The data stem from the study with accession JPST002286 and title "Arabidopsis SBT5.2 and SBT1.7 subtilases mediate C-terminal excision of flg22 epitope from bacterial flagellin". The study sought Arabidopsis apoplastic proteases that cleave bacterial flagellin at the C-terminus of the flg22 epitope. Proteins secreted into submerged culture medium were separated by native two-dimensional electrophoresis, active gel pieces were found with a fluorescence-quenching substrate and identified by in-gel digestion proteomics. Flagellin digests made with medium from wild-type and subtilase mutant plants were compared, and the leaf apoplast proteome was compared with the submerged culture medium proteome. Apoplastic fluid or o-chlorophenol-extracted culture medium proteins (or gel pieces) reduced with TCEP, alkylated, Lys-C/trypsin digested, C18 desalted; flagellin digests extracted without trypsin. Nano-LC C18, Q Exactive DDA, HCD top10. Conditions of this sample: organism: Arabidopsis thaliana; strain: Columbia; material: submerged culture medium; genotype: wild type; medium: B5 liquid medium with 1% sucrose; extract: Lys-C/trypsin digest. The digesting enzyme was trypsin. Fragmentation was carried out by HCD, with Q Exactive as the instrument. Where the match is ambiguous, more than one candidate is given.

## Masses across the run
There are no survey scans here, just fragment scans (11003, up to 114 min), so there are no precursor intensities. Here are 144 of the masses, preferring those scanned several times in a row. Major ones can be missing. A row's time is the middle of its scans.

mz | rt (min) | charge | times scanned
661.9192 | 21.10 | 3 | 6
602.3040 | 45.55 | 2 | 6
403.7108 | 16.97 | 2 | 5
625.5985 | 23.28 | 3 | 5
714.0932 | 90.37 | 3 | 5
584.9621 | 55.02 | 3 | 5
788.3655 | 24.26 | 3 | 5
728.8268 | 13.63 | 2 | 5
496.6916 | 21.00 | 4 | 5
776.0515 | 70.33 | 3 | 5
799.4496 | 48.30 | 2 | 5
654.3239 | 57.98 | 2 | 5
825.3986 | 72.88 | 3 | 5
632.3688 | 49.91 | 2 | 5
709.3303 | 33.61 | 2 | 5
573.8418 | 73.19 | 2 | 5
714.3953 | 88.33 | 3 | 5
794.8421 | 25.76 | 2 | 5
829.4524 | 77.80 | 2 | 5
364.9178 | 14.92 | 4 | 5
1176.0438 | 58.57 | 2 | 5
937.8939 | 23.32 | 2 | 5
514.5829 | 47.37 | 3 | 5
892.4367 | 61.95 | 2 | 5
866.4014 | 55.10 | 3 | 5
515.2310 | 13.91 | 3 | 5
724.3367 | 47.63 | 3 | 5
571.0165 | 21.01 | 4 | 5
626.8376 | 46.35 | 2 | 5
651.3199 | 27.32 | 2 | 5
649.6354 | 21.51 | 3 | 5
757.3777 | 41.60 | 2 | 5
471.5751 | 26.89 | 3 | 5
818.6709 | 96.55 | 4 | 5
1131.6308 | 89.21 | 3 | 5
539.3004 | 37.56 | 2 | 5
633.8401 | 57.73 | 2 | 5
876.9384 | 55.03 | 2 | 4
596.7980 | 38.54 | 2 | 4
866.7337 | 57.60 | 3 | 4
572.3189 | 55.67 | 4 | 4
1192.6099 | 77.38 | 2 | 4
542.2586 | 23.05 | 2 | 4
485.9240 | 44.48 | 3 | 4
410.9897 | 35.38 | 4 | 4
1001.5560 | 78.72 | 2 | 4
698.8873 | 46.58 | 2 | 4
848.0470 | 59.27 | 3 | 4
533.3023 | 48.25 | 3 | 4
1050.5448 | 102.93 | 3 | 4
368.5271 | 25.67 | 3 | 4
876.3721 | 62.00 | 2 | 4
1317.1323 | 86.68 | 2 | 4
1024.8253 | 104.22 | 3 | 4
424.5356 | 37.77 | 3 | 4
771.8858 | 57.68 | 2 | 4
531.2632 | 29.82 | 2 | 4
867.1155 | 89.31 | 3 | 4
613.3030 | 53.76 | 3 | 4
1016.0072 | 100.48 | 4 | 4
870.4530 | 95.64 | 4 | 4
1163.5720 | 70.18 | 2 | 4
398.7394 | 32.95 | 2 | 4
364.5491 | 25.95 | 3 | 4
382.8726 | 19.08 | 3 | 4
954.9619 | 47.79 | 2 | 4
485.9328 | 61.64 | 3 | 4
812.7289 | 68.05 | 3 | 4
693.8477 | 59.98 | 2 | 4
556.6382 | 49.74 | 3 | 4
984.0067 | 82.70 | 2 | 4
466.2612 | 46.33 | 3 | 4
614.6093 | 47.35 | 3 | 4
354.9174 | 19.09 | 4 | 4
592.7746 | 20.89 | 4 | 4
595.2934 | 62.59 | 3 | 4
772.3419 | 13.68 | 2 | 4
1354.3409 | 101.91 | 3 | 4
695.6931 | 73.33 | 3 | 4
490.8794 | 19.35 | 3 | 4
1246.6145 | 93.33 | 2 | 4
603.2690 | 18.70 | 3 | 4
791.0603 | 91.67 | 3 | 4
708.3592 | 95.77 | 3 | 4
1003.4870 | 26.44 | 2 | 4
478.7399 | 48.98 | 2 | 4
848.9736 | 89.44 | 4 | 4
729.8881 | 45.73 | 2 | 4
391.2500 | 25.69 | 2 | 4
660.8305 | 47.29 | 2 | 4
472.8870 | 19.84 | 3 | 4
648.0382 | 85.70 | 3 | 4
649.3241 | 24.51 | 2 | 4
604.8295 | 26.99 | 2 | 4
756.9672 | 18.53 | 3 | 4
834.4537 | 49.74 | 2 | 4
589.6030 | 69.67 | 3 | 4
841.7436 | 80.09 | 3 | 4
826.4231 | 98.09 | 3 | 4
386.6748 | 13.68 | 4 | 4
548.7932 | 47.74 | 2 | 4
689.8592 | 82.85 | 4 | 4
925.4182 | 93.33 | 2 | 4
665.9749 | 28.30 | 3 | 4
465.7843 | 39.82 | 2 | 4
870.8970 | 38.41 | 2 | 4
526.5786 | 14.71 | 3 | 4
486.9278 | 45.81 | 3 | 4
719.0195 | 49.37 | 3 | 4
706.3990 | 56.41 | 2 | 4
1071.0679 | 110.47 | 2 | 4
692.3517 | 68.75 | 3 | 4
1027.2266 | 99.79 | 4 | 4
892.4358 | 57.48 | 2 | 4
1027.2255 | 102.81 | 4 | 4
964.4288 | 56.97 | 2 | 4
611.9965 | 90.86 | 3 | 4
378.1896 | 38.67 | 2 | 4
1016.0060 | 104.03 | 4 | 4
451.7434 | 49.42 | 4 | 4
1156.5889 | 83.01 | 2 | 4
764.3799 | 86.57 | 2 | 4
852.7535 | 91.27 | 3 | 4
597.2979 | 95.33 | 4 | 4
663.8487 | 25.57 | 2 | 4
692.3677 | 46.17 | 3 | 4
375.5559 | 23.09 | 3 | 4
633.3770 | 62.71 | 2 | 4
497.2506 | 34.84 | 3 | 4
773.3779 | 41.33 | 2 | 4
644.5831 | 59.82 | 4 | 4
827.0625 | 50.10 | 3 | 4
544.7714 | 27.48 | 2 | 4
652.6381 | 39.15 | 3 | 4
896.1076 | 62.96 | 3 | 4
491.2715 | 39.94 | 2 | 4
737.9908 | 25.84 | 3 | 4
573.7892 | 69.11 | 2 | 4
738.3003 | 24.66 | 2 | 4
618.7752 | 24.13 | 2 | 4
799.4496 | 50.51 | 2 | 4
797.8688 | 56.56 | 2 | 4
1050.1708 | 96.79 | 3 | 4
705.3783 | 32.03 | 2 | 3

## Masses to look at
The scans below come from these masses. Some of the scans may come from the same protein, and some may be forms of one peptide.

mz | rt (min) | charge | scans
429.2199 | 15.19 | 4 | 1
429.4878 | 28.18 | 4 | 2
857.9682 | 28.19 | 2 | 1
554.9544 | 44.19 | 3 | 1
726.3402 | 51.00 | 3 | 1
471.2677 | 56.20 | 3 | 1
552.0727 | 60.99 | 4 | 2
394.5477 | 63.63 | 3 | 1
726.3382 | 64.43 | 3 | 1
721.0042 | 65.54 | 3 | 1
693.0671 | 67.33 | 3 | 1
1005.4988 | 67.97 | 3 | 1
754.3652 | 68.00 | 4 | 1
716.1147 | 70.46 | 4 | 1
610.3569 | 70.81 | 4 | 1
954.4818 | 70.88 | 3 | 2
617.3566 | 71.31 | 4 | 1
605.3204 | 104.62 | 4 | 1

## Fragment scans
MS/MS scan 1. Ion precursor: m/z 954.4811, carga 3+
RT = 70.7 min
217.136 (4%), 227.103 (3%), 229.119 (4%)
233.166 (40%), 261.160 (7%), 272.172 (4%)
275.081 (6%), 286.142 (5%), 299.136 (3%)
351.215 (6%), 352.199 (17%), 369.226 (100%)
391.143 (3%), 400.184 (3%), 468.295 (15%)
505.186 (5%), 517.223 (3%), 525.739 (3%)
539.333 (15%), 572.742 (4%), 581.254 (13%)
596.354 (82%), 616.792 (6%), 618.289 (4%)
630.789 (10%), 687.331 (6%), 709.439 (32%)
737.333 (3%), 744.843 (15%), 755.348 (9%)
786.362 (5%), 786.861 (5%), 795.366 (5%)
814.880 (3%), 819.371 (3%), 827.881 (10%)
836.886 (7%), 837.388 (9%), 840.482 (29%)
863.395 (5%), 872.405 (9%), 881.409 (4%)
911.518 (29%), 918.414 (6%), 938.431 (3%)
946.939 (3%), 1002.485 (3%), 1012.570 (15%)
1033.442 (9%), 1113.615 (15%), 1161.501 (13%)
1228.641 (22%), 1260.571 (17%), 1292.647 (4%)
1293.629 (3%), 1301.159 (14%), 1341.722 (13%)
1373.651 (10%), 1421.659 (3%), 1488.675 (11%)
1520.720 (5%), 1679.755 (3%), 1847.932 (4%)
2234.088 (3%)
Explained peaks:
y2 +PR 272.172
y3 +P 369.226
y4 +V 468.295
y5 +A 539.333
y6 +G 596.354
y7 +L 709.439
y8 +M 840.482
y9 +A 911.518
y10 +T 1012.570
y11 +T 1113.615
y12 +D 1228.641
y13 +L 1341.722
y24^2 1301.159
b2 +FI 261.160
b12 1421.659
b13 +V 1520.720
y3-H2O 351.215
y3-NH3 352.199
y24-NH3^2 1292.647
b18-H2O^2 1002.485
a2 233.166
internal LD 229.119
internal PSN 299.136
internal PSNT 400.184
internal PSNTFA 618.289
Putative IDs: {"FIPSNTFAHYDQVLDTTAMLGAVPPR": "99%"}

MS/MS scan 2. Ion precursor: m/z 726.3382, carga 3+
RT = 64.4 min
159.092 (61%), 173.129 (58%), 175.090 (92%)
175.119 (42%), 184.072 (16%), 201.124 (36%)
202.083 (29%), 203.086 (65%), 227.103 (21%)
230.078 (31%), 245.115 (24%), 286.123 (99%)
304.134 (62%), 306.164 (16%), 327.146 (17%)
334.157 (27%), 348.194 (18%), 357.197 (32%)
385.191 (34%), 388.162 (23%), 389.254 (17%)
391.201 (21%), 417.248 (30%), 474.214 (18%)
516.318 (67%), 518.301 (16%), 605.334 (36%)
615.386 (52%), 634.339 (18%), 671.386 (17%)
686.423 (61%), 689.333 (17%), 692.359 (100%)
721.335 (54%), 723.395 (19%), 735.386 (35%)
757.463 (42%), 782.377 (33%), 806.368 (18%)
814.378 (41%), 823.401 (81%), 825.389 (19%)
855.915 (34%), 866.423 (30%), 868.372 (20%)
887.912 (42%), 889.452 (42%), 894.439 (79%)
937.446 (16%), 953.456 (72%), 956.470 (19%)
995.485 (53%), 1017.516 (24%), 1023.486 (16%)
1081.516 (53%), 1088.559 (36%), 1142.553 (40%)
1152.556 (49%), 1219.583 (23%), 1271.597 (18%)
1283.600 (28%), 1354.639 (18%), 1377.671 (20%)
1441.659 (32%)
Explained peaks:
y3 +PM(+15.99)K 391.201
y5 +SR 634.339
y6 +T 735.386
y7 +M 866.423
y8 +S 953.456
y9 +Q 1081.516
y10 +A 1152.556
y11 +M 1283.600
y12 +A 1354.639
y13 +S 1441.659
y13^2 721.335
y14^2 +W 814.378
y15^2 +F 887.912
y16^2 +V 937.446
b2 +AM 203.086
b3 +T 304.134
y6-CH4SO 671.386
y9-CH4SO 1017.516
y10-CH4SO 1088.559
y13-CH4SO 1377.671
y13-CH4SO^2 689.333
y14-CH4SO^2 782.377
y15-CH4SO^2 855.915
b3-H2O 286.123
b4-H2O 385.191
a2 175.090
internal TVF 348.194
imm. W 159.092
Putative IDs: {"AMTVFWSAMAQSMTSRPM(+15.99)K": "99%"}

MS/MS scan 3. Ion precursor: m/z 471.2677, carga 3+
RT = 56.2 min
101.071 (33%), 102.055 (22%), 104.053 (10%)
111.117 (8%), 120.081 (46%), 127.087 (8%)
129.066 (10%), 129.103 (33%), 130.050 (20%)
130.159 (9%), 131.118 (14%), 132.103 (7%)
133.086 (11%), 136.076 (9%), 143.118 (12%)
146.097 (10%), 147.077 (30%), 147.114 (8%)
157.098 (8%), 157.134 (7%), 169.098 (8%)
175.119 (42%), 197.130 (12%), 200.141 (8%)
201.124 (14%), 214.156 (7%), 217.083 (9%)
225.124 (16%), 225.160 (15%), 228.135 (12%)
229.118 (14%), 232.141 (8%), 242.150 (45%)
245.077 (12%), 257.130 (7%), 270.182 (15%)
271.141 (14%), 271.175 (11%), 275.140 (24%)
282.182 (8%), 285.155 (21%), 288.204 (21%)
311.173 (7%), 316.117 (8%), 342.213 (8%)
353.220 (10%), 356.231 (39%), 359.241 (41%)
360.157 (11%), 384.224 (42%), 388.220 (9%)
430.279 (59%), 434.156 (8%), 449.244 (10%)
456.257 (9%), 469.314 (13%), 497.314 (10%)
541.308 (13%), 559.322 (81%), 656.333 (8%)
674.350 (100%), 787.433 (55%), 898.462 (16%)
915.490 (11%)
Explained peaks:
y1 +R 175.119
y2 +L 288.204
y3 +A 359.241
y4 +A 430.279
y5 +E 559.322
y6 +D 674.350
y7 +I 787.433
y8 +Q 915.490
b3 +GGI 228.135
b4 +G 285.155
b5 +V 384.224
b6 +I 497.314
y2-NH3 271.175
y3-NH3 342.213
y5-H2O 541.308
y6-H2O 656.333
y8-NH3 898.462
y8-H2O^2 449.244
a3 200.141
a5 356.231
a6 469.314
internal GV-CO 129.103
internal GV 157.098
internal ID-CO 201.124
internal IQ-CO 214.156
internal DE-CO 217.083
internal ID 229.118
internal IQ 242.150
internal DE 245.077
internal IGV 270.182
internal DEA 316.117
imm. Q 101.071
imm. E 102.055
Putative IDs: {"GGIGVIQIDEAALR": "99%"}

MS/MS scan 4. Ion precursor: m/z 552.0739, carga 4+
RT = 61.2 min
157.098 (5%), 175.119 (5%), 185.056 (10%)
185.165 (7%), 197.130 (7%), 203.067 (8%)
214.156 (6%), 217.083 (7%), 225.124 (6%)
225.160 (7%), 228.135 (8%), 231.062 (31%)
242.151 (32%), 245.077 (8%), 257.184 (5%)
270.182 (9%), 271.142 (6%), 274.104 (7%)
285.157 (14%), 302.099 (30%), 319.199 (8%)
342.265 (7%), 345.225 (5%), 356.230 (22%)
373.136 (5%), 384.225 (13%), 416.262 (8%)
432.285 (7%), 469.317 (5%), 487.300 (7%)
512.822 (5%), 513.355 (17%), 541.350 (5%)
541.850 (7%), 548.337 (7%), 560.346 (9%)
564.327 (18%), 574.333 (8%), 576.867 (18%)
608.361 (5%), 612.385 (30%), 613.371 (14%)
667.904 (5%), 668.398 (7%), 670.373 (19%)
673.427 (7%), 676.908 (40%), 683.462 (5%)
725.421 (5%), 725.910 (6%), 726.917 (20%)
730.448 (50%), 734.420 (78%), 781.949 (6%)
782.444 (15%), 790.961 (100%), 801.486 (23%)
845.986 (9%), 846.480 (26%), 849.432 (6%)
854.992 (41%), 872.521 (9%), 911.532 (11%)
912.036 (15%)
Compared with scan 3, this peptide measures about 793.49 Da heavier. Shared peaks include that scan's b3, b4 and b5.
Explained peaks:
y4 513.355
y6 +GL 683.462
y9^2 +LRE 541.350
y10^2 +A 576.867
y11^2 +A 612.385
y12^2 +E 676.908
y13^2 +D 734.420
y14^2 +I 790.961
y15^2 +Q 854.992
y16^2 +I 911.532
b3 +GGI 228.135
b4 +G 285.157
b5 +V 384.225
y12-H2O^2 667.904
y12-NH3^2 668.398
y13-H2O^2 725.421
y13-NH3^2 725.910
y14-H2O^2 781.949
y14-NH3^2 782.444
y15-H2O^2 845.986
y15-NH3^2 846.480
a5 356.230
internal GV 157.098
internal IQ-CO 214.156
internal DE-CO 217.083
internal IQ 242.151
internal DE 245.077
internal IGV 270.182
y16^2 13C 912.036
Putative IDs: {"GGIGVIQIDEAALREGLPLRK": "99%"}

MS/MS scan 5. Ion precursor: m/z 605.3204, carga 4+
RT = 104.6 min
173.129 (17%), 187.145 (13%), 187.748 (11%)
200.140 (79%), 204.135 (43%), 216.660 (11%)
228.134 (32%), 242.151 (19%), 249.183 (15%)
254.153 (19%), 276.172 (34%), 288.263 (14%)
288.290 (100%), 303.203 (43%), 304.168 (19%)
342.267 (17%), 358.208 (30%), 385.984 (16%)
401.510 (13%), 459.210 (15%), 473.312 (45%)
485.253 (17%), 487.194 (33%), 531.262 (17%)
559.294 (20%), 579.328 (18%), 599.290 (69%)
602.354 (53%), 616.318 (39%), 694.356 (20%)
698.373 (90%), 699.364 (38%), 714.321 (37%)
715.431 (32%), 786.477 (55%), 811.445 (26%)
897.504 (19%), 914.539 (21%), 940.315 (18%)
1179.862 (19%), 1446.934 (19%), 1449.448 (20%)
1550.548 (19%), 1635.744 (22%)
Explained peaks:
y2 +GK 204.135
y3 +V 303.203
y5 +GI 473.312
y6 +E 602.354
y7 +L 715.431
y8 +A 786.477
y9 +Q 914.539
b2 +NI 228.134
b4 +WA 485.253
b5 +N 599.290
b6 +D 714.321
y9-NH3 897.504
a2 200.140
internal LQ 242.151
internal WAND 487.194
Putative IDs: {"NIWANDFAASLSTLQALEGIVGK": "99%"}

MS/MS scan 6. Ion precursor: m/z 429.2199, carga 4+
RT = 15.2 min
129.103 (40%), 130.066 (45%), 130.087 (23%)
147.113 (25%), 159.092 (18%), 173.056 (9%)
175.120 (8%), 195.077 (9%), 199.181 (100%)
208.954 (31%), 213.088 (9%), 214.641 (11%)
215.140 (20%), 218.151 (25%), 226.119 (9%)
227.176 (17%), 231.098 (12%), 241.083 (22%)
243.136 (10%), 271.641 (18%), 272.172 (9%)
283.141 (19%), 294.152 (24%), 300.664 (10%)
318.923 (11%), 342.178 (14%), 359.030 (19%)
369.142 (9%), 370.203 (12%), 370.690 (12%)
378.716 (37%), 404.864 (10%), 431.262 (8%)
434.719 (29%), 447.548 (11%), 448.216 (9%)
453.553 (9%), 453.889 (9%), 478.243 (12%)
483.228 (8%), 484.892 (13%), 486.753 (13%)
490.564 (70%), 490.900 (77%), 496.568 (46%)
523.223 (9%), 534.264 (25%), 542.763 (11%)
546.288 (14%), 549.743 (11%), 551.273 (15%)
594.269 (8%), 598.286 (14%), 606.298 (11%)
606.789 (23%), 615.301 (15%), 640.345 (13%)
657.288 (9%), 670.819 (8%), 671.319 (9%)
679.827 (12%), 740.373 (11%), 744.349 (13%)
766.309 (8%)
Explained peaks:
y1 +R 175.120
y2 +P 272.172
y3^2 +R 214.641
y5^2 +GD 300.664
y6^2 +R 378.716
y8^2 +TD 486.753
y9^2 +E 551.273
y10^2 +Q 615.301
y11^2 +E 679.827
y11^3 453.553
y12^2 +E 744.349
y12^3 496.568
y13^3 +I 534.264
b2 +LI 227.176
y6-NH3^2 370.203
y8-NH3^2 478.243
y9-NH3^2 542.763
y10-H2O^2 606.298
y10-NH3^2 606.789
y11-H2O^2 670.819
y11-NH3^2 671.319
a2 199.181
y11^3 13C 453.889
Putative IDs: {"LIEEQETDRGDRPR": "99%"}

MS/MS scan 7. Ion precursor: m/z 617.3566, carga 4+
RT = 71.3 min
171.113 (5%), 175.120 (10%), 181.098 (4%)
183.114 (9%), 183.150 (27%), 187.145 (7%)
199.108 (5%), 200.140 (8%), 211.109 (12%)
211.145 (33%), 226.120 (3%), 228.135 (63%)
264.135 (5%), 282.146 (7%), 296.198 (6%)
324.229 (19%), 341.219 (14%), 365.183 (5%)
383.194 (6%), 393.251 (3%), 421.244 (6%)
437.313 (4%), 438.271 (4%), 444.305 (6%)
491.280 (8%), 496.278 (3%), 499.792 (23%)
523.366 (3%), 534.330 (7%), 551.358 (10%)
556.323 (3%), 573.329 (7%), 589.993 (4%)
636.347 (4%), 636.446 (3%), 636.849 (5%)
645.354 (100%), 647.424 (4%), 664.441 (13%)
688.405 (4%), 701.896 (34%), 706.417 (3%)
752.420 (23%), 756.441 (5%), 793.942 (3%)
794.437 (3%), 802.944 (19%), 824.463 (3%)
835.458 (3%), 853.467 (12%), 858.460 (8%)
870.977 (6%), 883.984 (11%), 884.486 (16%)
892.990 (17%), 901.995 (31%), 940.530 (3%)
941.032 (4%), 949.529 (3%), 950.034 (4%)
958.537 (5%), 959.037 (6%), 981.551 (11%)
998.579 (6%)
Explained peaks:
y1 +R 175.120
y3 +LR 444.305
y8 998.579
y8^2 499.792
y9^2 +F 573.329
y11^2 +GS 645.354
y12^2 +I 701.896
y13^2 +T 752.420
y14^2 +T 802.944
y15^2 +T 853.467
y16^2 +P 901.995
y17^2 +L 958.537
b2 +LN 228.135
b3 +L 341.219
b4 +P 438.271
b5 +I 551.358
b6 +L 664.441
y4-NH3 556.323
y6-NH3 756.441
y8-NH3 981.551
y8-NH3^2 491.280
y11-H2O^2 636.347
y14-H2O^2 793.942
y14-NH3^2 794.437
y16-H2O^2 892.990
y17-H2O^2 949.529
b2-NH3 211.109
b4-NH3 421.244
b5-NH3 534.330
a2 200.140
a5 523.366
a6 636.446
internal IG 171.113
internal PT-H2O 181.098
internal LP-CO 183.150
internal PT 199.108
internal LP 211.145
internal PQ 226.120
internal LPI 324.229
internal LPIL 437.313
y11-H2O^2 13C 636.849
y17-H2O^2 13C 950.034
y17^2 13C 959.037
Putative IDs: {"LNLPILPTTTIGSFPQTVELRR": "99%"}

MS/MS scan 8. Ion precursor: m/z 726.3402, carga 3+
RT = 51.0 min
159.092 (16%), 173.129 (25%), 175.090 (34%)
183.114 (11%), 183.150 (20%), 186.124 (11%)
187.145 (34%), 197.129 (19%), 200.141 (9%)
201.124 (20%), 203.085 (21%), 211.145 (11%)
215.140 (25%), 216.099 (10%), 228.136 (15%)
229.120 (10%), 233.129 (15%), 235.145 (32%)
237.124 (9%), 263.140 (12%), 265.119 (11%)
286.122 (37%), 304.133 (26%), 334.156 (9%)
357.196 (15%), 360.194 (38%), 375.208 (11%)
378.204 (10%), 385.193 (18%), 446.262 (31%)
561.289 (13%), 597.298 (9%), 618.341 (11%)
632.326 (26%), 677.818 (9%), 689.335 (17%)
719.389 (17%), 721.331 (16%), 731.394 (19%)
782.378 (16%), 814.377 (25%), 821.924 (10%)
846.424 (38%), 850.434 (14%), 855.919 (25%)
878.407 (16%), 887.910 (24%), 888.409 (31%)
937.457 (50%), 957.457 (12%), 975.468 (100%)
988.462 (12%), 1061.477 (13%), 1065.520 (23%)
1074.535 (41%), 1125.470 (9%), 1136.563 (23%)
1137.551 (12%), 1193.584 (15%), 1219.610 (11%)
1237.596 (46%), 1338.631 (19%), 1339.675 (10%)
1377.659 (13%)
The same precursor as scan 2, but 13 min earlier. A modification may sit on another residue here, which would move the fragments between the two sites. The peaks in common include scan 2's b2, b3, y13^2, y14^2 and y15^2.
Explained peaks:
y3 +PMK 375.208
y5 +SR 618.341
y6 +T 719.389
y6^2 360.194
y7 +M 850.434
y8 +S 937.457
y9 +Q 1065.520
y10 +A 1136.563
y12^2 +AM(+15.99) 677.818
y13^2 +S 721.331
y14^2 +W 814.377
y15^2 +F 887.910
b2 +AM 203.085
b3 +T 304.133
y3-H2O 357.196
y13-CH4SO 1377.659
y13-CH4SO^2 689.335
y14-CH4SO^2 782.378
b3-H2O 286.122
b4-H2O 385.193
a2 175.090
imm. W 159.092
y15^2 13C 888.409
Putative IDs: {"AMTVFWSAM(+15.99)AQSMTSRPMK": "99%"}

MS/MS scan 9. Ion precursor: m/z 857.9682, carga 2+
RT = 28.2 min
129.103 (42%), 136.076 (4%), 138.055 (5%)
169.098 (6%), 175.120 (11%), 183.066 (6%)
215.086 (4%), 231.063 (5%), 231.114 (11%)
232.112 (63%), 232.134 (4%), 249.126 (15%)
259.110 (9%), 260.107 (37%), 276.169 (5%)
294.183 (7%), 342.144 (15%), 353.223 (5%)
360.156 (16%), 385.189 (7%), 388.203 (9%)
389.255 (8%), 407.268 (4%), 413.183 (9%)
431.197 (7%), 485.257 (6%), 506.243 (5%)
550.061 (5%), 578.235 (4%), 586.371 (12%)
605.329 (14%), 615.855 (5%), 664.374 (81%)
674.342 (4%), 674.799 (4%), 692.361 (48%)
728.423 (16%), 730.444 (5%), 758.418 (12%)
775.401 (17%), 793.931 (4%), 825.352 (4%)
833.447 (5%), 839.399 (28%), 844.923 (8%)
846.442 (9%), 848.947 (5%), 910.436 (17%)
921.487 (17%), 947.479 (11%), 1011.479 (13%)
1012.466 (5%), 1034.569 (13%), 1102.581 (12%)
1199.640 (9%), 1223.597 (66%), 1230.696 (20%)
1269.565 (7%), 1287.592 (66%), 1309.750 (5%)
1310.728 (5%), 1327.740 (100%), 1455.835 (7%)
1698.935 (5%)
Explained peaks:
y5 586.371
y7 +GD 758.418
y8 +Y 921.487
y9 +I 1034.569
y11 +PV 1230.696
y11^2 615.855
y12 +P 1327.740
y12^2 664.374
y13 +K 1455.835
y13^2 728.423
b2 +C(+57.02)V 260.107
b3 +K 388.203
b4 +P 485.257
y1-H2O 129.103
y12-NH3 1310.728
a2 232.112
internal PPV 294.183
internal PPVI 407.268
imm. Y 136.076
Putative IDs: {"C(+57.02)VKPPVIYGDVSRPK": "99%"}

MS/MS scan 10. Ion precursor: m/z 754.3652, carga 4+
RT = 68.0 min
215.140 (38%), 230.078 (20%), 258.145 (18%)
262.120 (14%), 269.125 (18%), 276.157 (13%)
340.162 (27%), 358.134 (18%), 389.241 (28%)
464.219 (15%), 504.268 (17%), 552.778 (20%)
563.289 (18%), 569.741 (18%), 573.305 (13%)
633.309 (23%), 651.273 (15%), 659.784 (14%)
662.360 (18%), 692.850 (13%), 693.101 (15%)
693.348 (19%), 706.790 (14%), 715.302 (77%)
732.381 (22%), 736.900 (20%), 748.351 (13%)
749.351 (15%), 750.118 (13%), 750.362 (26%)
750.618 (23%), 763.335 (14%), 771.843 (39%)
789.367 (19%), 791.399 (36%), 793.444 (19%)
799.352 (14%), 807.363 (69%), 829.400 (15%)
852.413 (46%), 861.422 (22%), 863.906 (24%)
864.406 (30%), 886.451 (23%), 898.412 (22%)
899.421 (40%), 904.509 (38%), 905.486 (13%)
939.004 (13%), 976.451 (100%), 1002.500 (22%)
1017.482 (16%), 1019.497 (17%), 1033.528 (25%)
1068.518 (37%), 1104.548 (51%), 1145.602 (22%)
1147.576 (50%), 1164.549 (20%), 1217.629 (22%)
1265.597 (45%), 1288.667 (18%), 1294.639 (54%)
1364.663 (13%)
Explained peaks:
y2 +EK 276.157
y3 +L 389.241
y4 +D 504.268
y5 +E 633.309
y6 +V 732.381
y7 +E 861.422
y8 +D 976.451
y9 +K 1104.548
y9^2 552.778
y10 +I 1217.629
y11 +A 1288.667
y13^2 +AL 736.900
y14^2 +I 793.444
y16^2 +YQ 939.004
y22^3 886.451
b2 +ND 230.078
b3 +Q 358.134
b6 +PRH 748.351
b9^2 +ETC(+57.02) 569.741
b10^2 +Y 651.273
b11^2 +Q 715.302
b12^2 +I 771.843
b13^2 +A 807.363
b14^2 +L 863.906
b15^2 +A 899.421
y2-H2O 258.145
b11-NH3^2 706.790
b12-NH3^2 763.335
b18-H2O^2 1068.518
parent-NH3^4 750.118
parent-NH3^4 13C 750.362
parent-NH3^4 13C2 750.618
b14^2 13C 864.406
Putative IDs: {"NDQPRHETC(+57.02)YQIALAIKDEVEDLEK": "99%"}

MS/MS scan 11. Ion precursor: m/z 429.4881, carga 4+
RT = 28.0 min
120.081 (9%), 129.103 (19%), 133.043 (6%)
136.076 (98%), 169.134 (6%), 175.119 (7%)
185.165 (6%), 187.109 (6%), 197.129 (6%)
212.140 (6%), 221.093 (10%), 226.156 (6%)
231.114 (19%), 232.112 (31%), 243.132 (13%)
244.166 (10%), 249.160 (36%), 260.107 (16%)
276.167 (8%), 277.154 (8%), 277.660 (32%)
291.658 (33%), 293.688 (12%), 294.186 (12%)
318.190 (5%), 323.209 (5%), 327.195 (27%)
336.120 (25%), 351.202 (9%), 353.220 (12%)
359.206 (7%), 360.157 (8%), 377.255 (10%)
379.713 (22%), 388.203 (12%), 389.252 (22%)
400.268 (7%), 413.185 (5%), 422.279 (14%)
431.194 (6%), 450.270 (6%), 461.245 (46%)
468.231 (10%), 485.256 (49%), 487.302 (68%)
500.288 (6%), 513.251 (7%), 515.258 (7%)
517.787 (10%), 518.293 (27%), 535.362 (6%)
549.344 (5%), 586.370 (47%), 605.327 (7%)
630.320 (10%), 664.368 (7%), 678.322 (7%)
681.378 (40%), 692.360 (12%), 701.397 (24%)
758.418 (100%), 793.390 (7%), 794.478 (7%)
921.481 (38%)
Same neutral mass as scan 9, at another charge and at about the same time. Shared peaks include scan 9's b2, b3, b4, y5, y7 and y8.
Explained peaks:
y2 +PK 244.166
y3 +R 400.268
y4 +S 487.302
y5 +V 586.370
y5^2 293.688
y6 +D 701.397
y6^2 351.202
y7 +G 758.418
y7^2 379.713
y8 +Y 921.481
y8^2 461.245
y9^2 +I 517.787
b2 +C(+57.02)V 260.107
b3 +K 388.203
b4 +P 485.256
b4^2 243.132
b5^2 +P 291.658
b6 +V 681.378
y1-H2O 129.103
y2-H2O 226.156
b4-NH3 468.231
a1 133.043
a2 232.112
internal PV-CO 169.134
internal VS 187.109
internal PV 197.129
internal YG 221.093
internal IY-CO 249.160
internal IY 277.154
internal KPP 323.209
internal YGD 336.120
internal VKPP 422.279
imm. Y 136.076
Putative IDs: {"C(+57.02)VKPPVIYGDVSRPK": "99%"}
Probable co-eluting peptide: EFTAM(+15.99)SSELTR/3 at m/z 429.87, with y1 175.119, y2 276.167, y3 389.252, y4 518.293, y5 605.327, y6 692.360

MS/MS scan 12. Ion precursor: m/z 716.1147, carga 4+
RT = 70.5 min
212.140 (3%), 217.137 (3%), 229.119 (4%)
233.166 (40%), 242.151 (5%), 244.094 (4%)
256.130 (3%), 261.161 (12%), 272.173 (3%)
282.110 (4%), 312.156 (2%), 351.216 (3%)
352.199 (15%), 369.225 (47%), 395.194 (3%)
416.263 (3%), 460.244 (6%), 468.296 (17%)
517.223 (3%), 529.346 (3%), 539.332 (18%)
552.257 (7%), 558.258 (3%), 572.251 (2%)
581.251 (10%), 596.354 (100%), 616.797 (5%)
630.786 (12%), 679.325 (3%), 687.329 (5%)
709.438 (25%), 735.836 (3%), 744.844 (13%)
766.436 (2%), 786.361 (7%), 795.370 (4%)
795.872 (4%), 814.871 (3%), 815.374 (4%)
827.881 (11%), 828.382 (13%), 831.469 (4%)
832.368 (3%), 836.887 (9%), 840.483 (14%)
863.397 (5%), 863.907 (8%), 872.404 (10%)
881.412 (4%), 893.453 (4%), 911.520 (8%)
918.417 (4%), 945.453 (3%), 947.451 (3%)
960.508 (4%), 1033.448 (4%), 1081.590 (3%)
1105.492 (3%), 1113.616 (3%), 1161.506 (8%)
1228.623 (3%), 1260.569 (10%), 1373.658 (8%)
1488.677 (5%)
The same neutral mass as scan 1, in a different charge state and at about the same time. Shared peaks include scan 1's y3, y4, y5, y6, y7, y8, y9 and y11.
Explained peaks:
y2 +PR 272.173
y3 +P 369.225
y4 +V 468.296
y5 +A 539.332
y6 +G 596.354
y7 +L 709.438
y8 +M 840.483
y9 +A 911.520
y11 +TT 1113.616
b2 +FI 261.161
y3-H2O 351.216
y3-NH3 352.199
a2 233.166
internal LD 229.119
internal LGA 242.151
internal DQ 244.094
Putative IDs: {"FIPSNTFAHYDQVLDTTAMLGAVPPR": "90%"}

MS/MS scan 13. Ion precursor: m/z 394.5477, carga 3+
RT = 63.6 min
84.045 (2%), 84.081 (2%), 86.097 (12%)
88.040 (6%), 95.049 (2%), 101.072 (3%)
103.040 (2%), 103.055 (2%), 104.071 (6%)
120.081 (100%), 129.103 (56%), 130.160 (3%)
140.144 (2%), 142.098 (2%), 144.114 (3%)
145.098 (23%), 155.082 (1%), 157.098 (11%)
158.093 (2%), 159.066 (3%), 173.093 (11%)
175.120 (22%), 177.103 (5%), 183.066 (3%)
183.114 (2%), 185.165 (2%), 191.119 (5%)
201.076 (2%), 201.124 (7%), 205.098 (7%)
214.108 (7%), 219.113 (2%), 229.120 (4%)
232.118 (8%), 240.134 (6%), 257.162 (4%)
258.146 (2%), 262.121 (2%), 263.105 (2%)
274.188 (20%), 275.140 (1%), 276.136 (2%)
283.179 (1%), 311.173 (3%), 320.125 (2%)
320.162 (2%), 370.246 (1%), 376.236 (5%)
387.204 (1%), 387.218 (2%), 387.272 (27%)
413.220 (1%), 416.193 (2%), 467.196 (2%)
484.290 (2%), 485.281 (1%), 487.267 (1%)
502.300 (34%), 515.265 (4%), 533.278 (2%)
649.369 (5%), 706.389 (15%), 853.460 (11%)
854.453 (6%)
Explained peaks:
y1 +R 175.120
y2 +V 274.188
y3 +L 387.272
y4 +D 502.300
y5 +F 649.369
y6 +G 706.389
y7 +F 853.460
b2 +GV 157.098
b3 +T 258.146
b6 +AFG 533.278
y1-NH3 158.093
y2-NH3 257.162
y3-NH3 370.246
y4-H2O 484.290
b3-H2O 240.134
b4-H2O 311.173
b6-H2O 515.265
a2 129.103
internal TA-CO 145.098
internal TA-H2O 155.082
internal TA 173.093
internal FG-CO 177.103
internal VT-H2O 183.114
internal AF-CO 191.119
internal VT 201.124
internal FG 205.098
internal AF 219.113
internal DL 229.120
internal FD 263.105
internal AFG 276.136
internal GFD 320.125
internal TAF 320.162
internal FGFD 467.196
imm. L/I 86.097
imm. D 88.040
imm. F 120.081
Putative IDs: {"GVTAFGFDLVR": "99%"}

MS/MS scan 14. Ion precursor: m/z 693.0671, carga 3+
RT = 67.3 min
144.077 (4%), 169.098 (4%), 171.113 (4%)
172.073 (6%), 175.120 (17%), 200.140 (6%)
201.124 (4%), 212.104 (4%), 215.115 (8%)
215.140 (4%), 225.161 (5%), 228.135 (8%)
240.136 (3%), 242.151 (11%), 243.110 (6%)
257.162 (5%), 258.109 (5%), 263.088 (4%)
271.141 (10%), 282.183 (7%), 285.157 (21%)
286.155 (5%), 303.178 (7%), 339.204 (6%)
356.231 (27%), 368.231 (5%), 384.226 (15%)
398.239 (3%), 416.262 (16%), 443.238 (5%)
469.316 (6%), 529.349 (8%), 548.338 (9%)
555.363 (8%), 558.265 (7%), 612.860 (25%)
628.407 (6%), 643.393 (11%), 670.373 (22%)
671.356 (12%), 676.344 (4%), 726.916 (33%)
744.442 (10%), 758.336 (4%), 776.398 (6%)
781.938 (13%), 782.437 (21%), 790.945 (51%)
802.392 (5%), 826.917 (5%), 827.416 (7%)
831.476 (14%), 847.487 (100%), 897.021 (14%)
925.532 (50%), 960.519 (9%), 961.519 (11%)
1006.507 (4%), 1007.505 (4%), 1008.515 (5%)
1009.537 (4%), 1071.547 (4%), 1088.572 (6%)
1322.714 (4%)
Relative to scan 4, this peptide measures about 128.09 Da lighter. Recurring here: scan 4's b3, b4 and b5. Shifted by that mass, divided by the ion's charge: that scan's y6 to 555.363 (y5 here), y11^2 to 548.338 (y10^2 here), y12^2 to 612.860 (y11^2 here), y13^2 to 670.373 (y12^2 here), y14^2 to 726.916 (y13^2 here).
Explained peaks:
y1 +R 175.120
y5 555.363
y10^2 548.338
y11^2 +E 612.860
y12^2 +D 670.373
y13^2 +I 726.916
y14^2 +Q 790.945
y15^2 +I 847.487
y16^2 +V 897.021
y17^2 +G 925.532
b3 +GGI 228.135
b4 +G 285.157
b5 +V 384.226
y3-NH3 368.231
y12-NH3 1322.714
y14-H2O^2 781.938
y14-NH3^2 782.437
a3 200.140
a4 257.162
a5 356.231
internal GI 171.113
internal IQ 242.151
internal GVIQ 398.239
Putative IDs: {"GGIGVIQIDEAALREGLPLR": "99%"}

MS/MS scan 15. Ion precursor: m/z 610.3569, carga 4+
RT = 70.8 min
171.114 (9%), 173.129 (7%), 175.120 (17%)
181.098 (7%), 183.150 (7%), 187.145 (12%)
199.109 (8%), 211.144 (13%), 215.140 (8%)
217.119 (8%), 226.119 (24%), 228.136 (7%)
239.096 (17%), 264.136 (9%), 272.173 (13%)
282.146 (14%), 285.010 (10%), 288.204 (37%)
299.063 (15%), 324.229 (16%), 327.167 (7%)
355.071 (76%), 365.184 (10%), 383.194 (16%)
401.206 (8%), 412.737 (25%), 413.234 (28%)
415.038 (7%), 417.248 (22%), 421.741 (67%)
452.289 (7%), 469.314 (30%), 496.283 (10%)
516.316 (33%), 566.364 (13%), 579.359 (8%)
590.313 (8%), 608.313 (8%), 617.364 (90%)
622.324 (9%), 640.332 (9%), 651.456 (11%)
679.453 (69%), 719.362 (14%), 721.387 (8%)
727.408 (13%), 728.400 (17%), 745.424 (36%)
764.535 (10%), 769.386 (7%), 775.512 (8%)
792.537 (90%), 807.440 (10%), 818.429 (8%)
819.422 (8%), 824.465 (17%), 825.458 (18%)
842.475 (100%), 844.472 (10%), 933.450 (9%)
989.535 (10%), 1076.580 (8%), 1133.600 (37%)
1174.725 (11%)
Explained peaks:
y1 +R 175.120
y2 +L 288.204
y3 +E 417.248
y4 +V 516.316
y5 +T 617.364
y6 +Q 745.424
y7 +P 842.475
y7^2 421.741
y9 +SF 1076.580
y10 +G 1133.600
b4 469.314
b5 +P 566.364
b6 +I 679.453
b7 +L 792.537
y6-H2O 727.408
y6-NH3 728.400
y7-H2O 824.465
y7-H2O^2 412.737
b4-NH3 452.289
b7-NH3 775.512
b11-H2O 1174.725
a6 651.456
internal IG 171.114
internal PT-H2O 181.098
internal LP-CO 183.150
internal TI-CO 187.145
internal PT 199.109
internal LP 211.144
internal TI 215.140
internal PQ 226.119
internal LN 228.136
internal LPI 324.229
internal PQT 327.167
internal PTTT 401.206
Putative IDs: {"KLNLPILPTTTIGSFPQTVELR": "99%"}

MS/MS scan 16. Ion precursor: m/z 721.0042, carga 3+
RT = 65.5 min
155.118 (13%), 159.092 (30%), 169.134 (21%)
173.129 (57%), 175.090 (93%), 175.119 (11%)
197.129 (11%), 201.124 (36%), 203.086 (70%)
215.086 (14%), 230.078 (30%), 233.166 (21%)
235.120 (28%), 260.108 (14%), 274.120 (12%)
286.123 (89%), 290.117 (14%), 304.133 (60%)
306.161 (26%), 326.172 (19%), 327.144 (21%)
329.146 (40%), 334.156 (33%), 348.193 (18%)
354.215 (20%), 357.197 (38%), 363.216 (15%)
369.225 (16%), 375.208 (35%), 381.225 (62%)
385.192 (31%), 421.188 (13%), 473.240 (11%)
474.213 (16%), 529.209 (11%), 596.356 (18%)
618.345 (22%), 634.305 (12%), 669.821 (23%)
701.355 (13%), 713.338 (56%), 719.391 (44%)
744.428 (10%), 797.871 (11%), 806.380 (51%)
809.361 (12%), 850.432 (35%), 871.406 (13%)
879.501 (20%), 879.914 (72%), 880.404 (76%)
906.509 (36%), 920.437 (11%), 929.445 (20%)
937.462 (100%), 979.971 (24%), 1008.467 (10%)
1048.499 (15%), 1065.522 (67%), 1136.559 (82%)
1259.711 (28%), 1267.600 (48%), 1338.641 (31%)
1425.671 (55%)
Compared with scan 2, the neutral mass is about 16.00 Da lighter. Shared peaks include scan 2's b2 and b3. Moved by the same mass: scan 2's y3 to 375.208, y5 to 618.345, y6 to 719.391, y7 to 850.432, y8 to 937.462.
Explained peaks:
y3 +PMK 375.208
y5 +SR 618.345
y6 +T 719.391
y7 +M 850.432
y8 +S 937.462
y9 +Q 1065.522
y10 +A 1136.559
y11 +M 1267.600
y11^2 634.305
y12 +A 1338.641
y12^2 669.821
y13 +S 1425.671
y13^2 713.338
y14^2 +W 806.380
y15^2 +F 879.914
y16^2 +V 929.445
y17^2 +T 979.971
b2 +AM 203.086
b3 +T 304.133
y3-H2O 357.197
y8-NH3 920.437
y9-NH3 1048.499
y14-NH3^2 797.871
y15-NH3^2 871.406
b3-H2O 286.123
b4-H2O 385.192
a2 175.090
internal TV-CO 173.129
internal TV 201.124
internal WS 274.120
internal SAM 290.117
internal FW-CO 306.161
internal FW 334.156
internal TVF 348.193
internal FWS 421.188
imm. W 159.092
Putative IDs: {"AMTVFWSAMAQSMTSRPMK": "99%"}

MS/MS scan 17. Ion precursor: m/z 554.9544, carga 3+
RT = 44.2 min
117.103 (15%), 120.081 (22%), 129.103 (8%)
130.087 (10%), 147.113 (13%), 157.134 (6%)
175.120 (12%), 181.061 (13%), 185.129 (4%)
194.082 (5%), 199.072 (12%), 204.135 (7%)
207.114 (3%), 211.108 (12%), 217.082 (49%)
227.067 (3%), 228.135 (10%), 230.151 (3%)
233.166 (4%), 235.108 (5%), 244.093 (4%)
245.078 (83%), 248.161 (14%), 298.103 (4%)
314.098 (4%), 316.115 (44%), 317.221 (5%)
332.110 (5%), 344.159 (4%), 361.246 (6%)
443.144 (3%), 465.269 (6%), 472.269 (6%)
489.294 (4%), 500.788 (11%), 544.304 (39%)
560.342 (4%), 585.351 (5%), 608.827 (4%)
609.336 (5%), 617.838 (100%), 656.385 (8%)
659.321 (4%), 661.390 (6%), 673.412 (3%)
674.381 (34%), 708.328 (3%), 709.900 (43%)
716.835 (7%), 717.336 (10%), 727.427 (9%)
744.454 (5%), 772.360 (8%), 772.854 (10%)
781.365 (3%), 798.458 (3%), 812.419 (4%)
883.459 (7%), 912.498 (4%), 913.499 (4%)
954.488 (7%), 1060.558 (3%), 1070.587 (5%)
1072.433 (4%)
Explained peaks:
y1 +R 175.120
y4 +ASR 489.294
y6 +AL 673.412
y7 +A 744.454
y9^2 +NA 465.269
y10^2 +A 500.788
y11^2 +S 544.304
y12^2 +F 617.838
y13^2 +L 674.381
y14^2 +A 709.900
b2 +DE 245.078
b3 +A 316.115
y4-NH3 472.269
y5-NH3 585.351
y6-NH3 656.385
y7-NH3 727.427
y8-NH3 798.458
y9-NH3 912.498
b2-H2O 227.067
b3-H2O 298.103
a2 217.082
internal AL-CO 157.134
internal AL 185.129
internal FS-CO 207.114
internal FS 235.108
internal SANA 344.159
imm. F 120.081
y9-NH3 13C 913.499
Putative IDs: {"DEALFSANAAALASRR": "99%"}

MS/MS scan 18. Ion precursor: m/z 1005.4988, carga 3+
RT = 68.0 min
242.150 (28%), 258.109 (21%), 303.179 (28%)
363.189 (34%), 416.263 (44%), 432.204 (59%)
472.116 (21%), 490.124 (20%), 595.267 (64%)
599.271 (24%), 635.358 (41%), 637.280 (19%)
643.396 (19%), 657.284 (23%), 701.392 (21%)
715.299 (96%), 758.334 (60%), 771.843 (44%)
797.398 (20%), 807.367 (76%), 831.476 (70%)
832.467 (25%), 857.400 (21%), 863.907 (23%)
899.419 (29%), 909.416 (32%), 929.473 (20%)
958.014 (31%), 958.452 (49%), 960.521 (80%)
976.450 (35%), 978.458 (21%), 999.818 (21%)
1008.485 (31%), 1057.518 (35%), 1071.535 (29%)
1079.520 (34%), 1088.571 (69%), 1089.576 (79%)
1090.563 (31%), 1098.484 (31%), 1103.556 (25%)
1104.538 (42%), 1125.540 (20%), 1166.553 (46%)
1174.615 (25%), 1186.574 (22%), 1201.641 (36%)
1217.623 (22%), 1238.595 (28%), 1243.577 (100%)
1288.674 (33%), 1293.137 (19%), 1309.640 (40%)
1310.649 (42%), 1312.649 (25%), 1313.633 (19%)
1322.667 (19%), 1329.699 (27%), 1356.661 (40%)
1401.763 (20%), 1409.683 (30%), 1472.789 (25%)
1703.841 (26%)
Same neutral mass as scan 10, in a different charge state and at about the same time. Recurring here: that scan's b12^2, b13^2, b14^2, b15^2, y8, y9, y10 and y11.
Explained peaks:
y8 976.450
y9 +K 1104.538
y10 +I 1217.623
y11 +A 1288.674
y12 +L 1401.763
y13 +A 1472.789
b11^2 715.299
b12^2 +I 771.843
b13^2 +A 807.367
b14^2 +L 863.907
b15^2 +A 899.419
b22^2 1313.633
y8-H2O 958.452
y19-NH3^2 1125.540
parent-NH3^3 999.818
Putative IDs: {"NDQPRHETC(+57.02)YQIALAIKDEVEDLEK": "90%"}

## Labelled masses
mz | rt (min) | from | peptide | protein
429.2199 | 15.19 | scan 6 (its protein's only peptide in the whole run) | LIEEQETDRGDRPR | PNSL5 (rests on one peptide)
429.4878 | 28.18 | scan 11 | C(+57.02)VKPPVIYGDVSRPK | MS1 (or a close relative)
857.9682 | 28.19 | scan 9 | C(+57.02)VKPPVIYGDVSRPK | MS1 (or a close relative)
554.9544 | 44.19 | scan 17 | DEALFSANAAALASRR | MS1
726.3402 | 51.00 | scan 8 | AMTVFWSAM(+15.99)AQSMTSRPMK | MS1
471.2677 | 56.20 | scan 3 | GGIGVIQIDEAALR | MS1 (or a close relative)
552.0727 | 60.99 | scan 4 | GGIGVIQIDEAALREGLPLRK | MS1 (or a close relative)
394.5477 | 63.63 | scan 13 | GVTAFGFDLVR | MS1 (or a close relative)
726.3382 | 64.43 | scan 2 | AMTVFWSAMAQSMTSRPM(+15.99)K | MS1
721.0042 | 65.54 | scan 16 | AMTVFWSAMAQSMTSRPMK | MS1
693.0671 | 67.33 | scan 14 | GGIGVIQIDEAALREGLPLR | MS1 (or a close relative)
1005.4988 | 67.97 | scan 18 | NDQPRHETC(+57.02)YQIALAIKDEVEDLEK | MS1 (or a close relative)
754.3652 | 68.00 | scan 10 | NDQPRHETC(+57.02)YQIALAIKDEVEDLEK | MS1 (or a close relative)
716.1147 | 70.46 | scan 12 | FIPSNTFAHYDQVLDTTAMLGAVPPR | MS1
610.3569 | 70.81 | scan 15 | KLNLPILPTTTIGSFPQTVELR | MS1 (or a close relative)
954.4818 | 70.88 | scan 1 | FIPSNTFAHYDQVLDTTAMLGAVPPR | MS1
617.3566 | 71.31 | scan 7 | LNLPILPTTTIGSFPQTVELRR | MS1 (or a close relative)
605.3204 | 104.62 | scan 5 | NIWANDFAASLSTLQALEGIVGK | MS1

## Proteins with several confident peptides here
- Scans 1, 2, 3, 4, 5, 7, 8, 9, 10, 11, 12, 13, 14, 15, 16, 17 and 18: 12 peptides of 5-methyltetrahydropteroyltriglutamate--homocysteine methyltransferase 1 (MS1, O50008, Arabidopsis thaliana). These scans cover residues 56-81, 260-270, 297-319, 373-388, 426-448, 522-555 and 572-617 of its 765 residues. 8 of the peptides could also come from a close relative.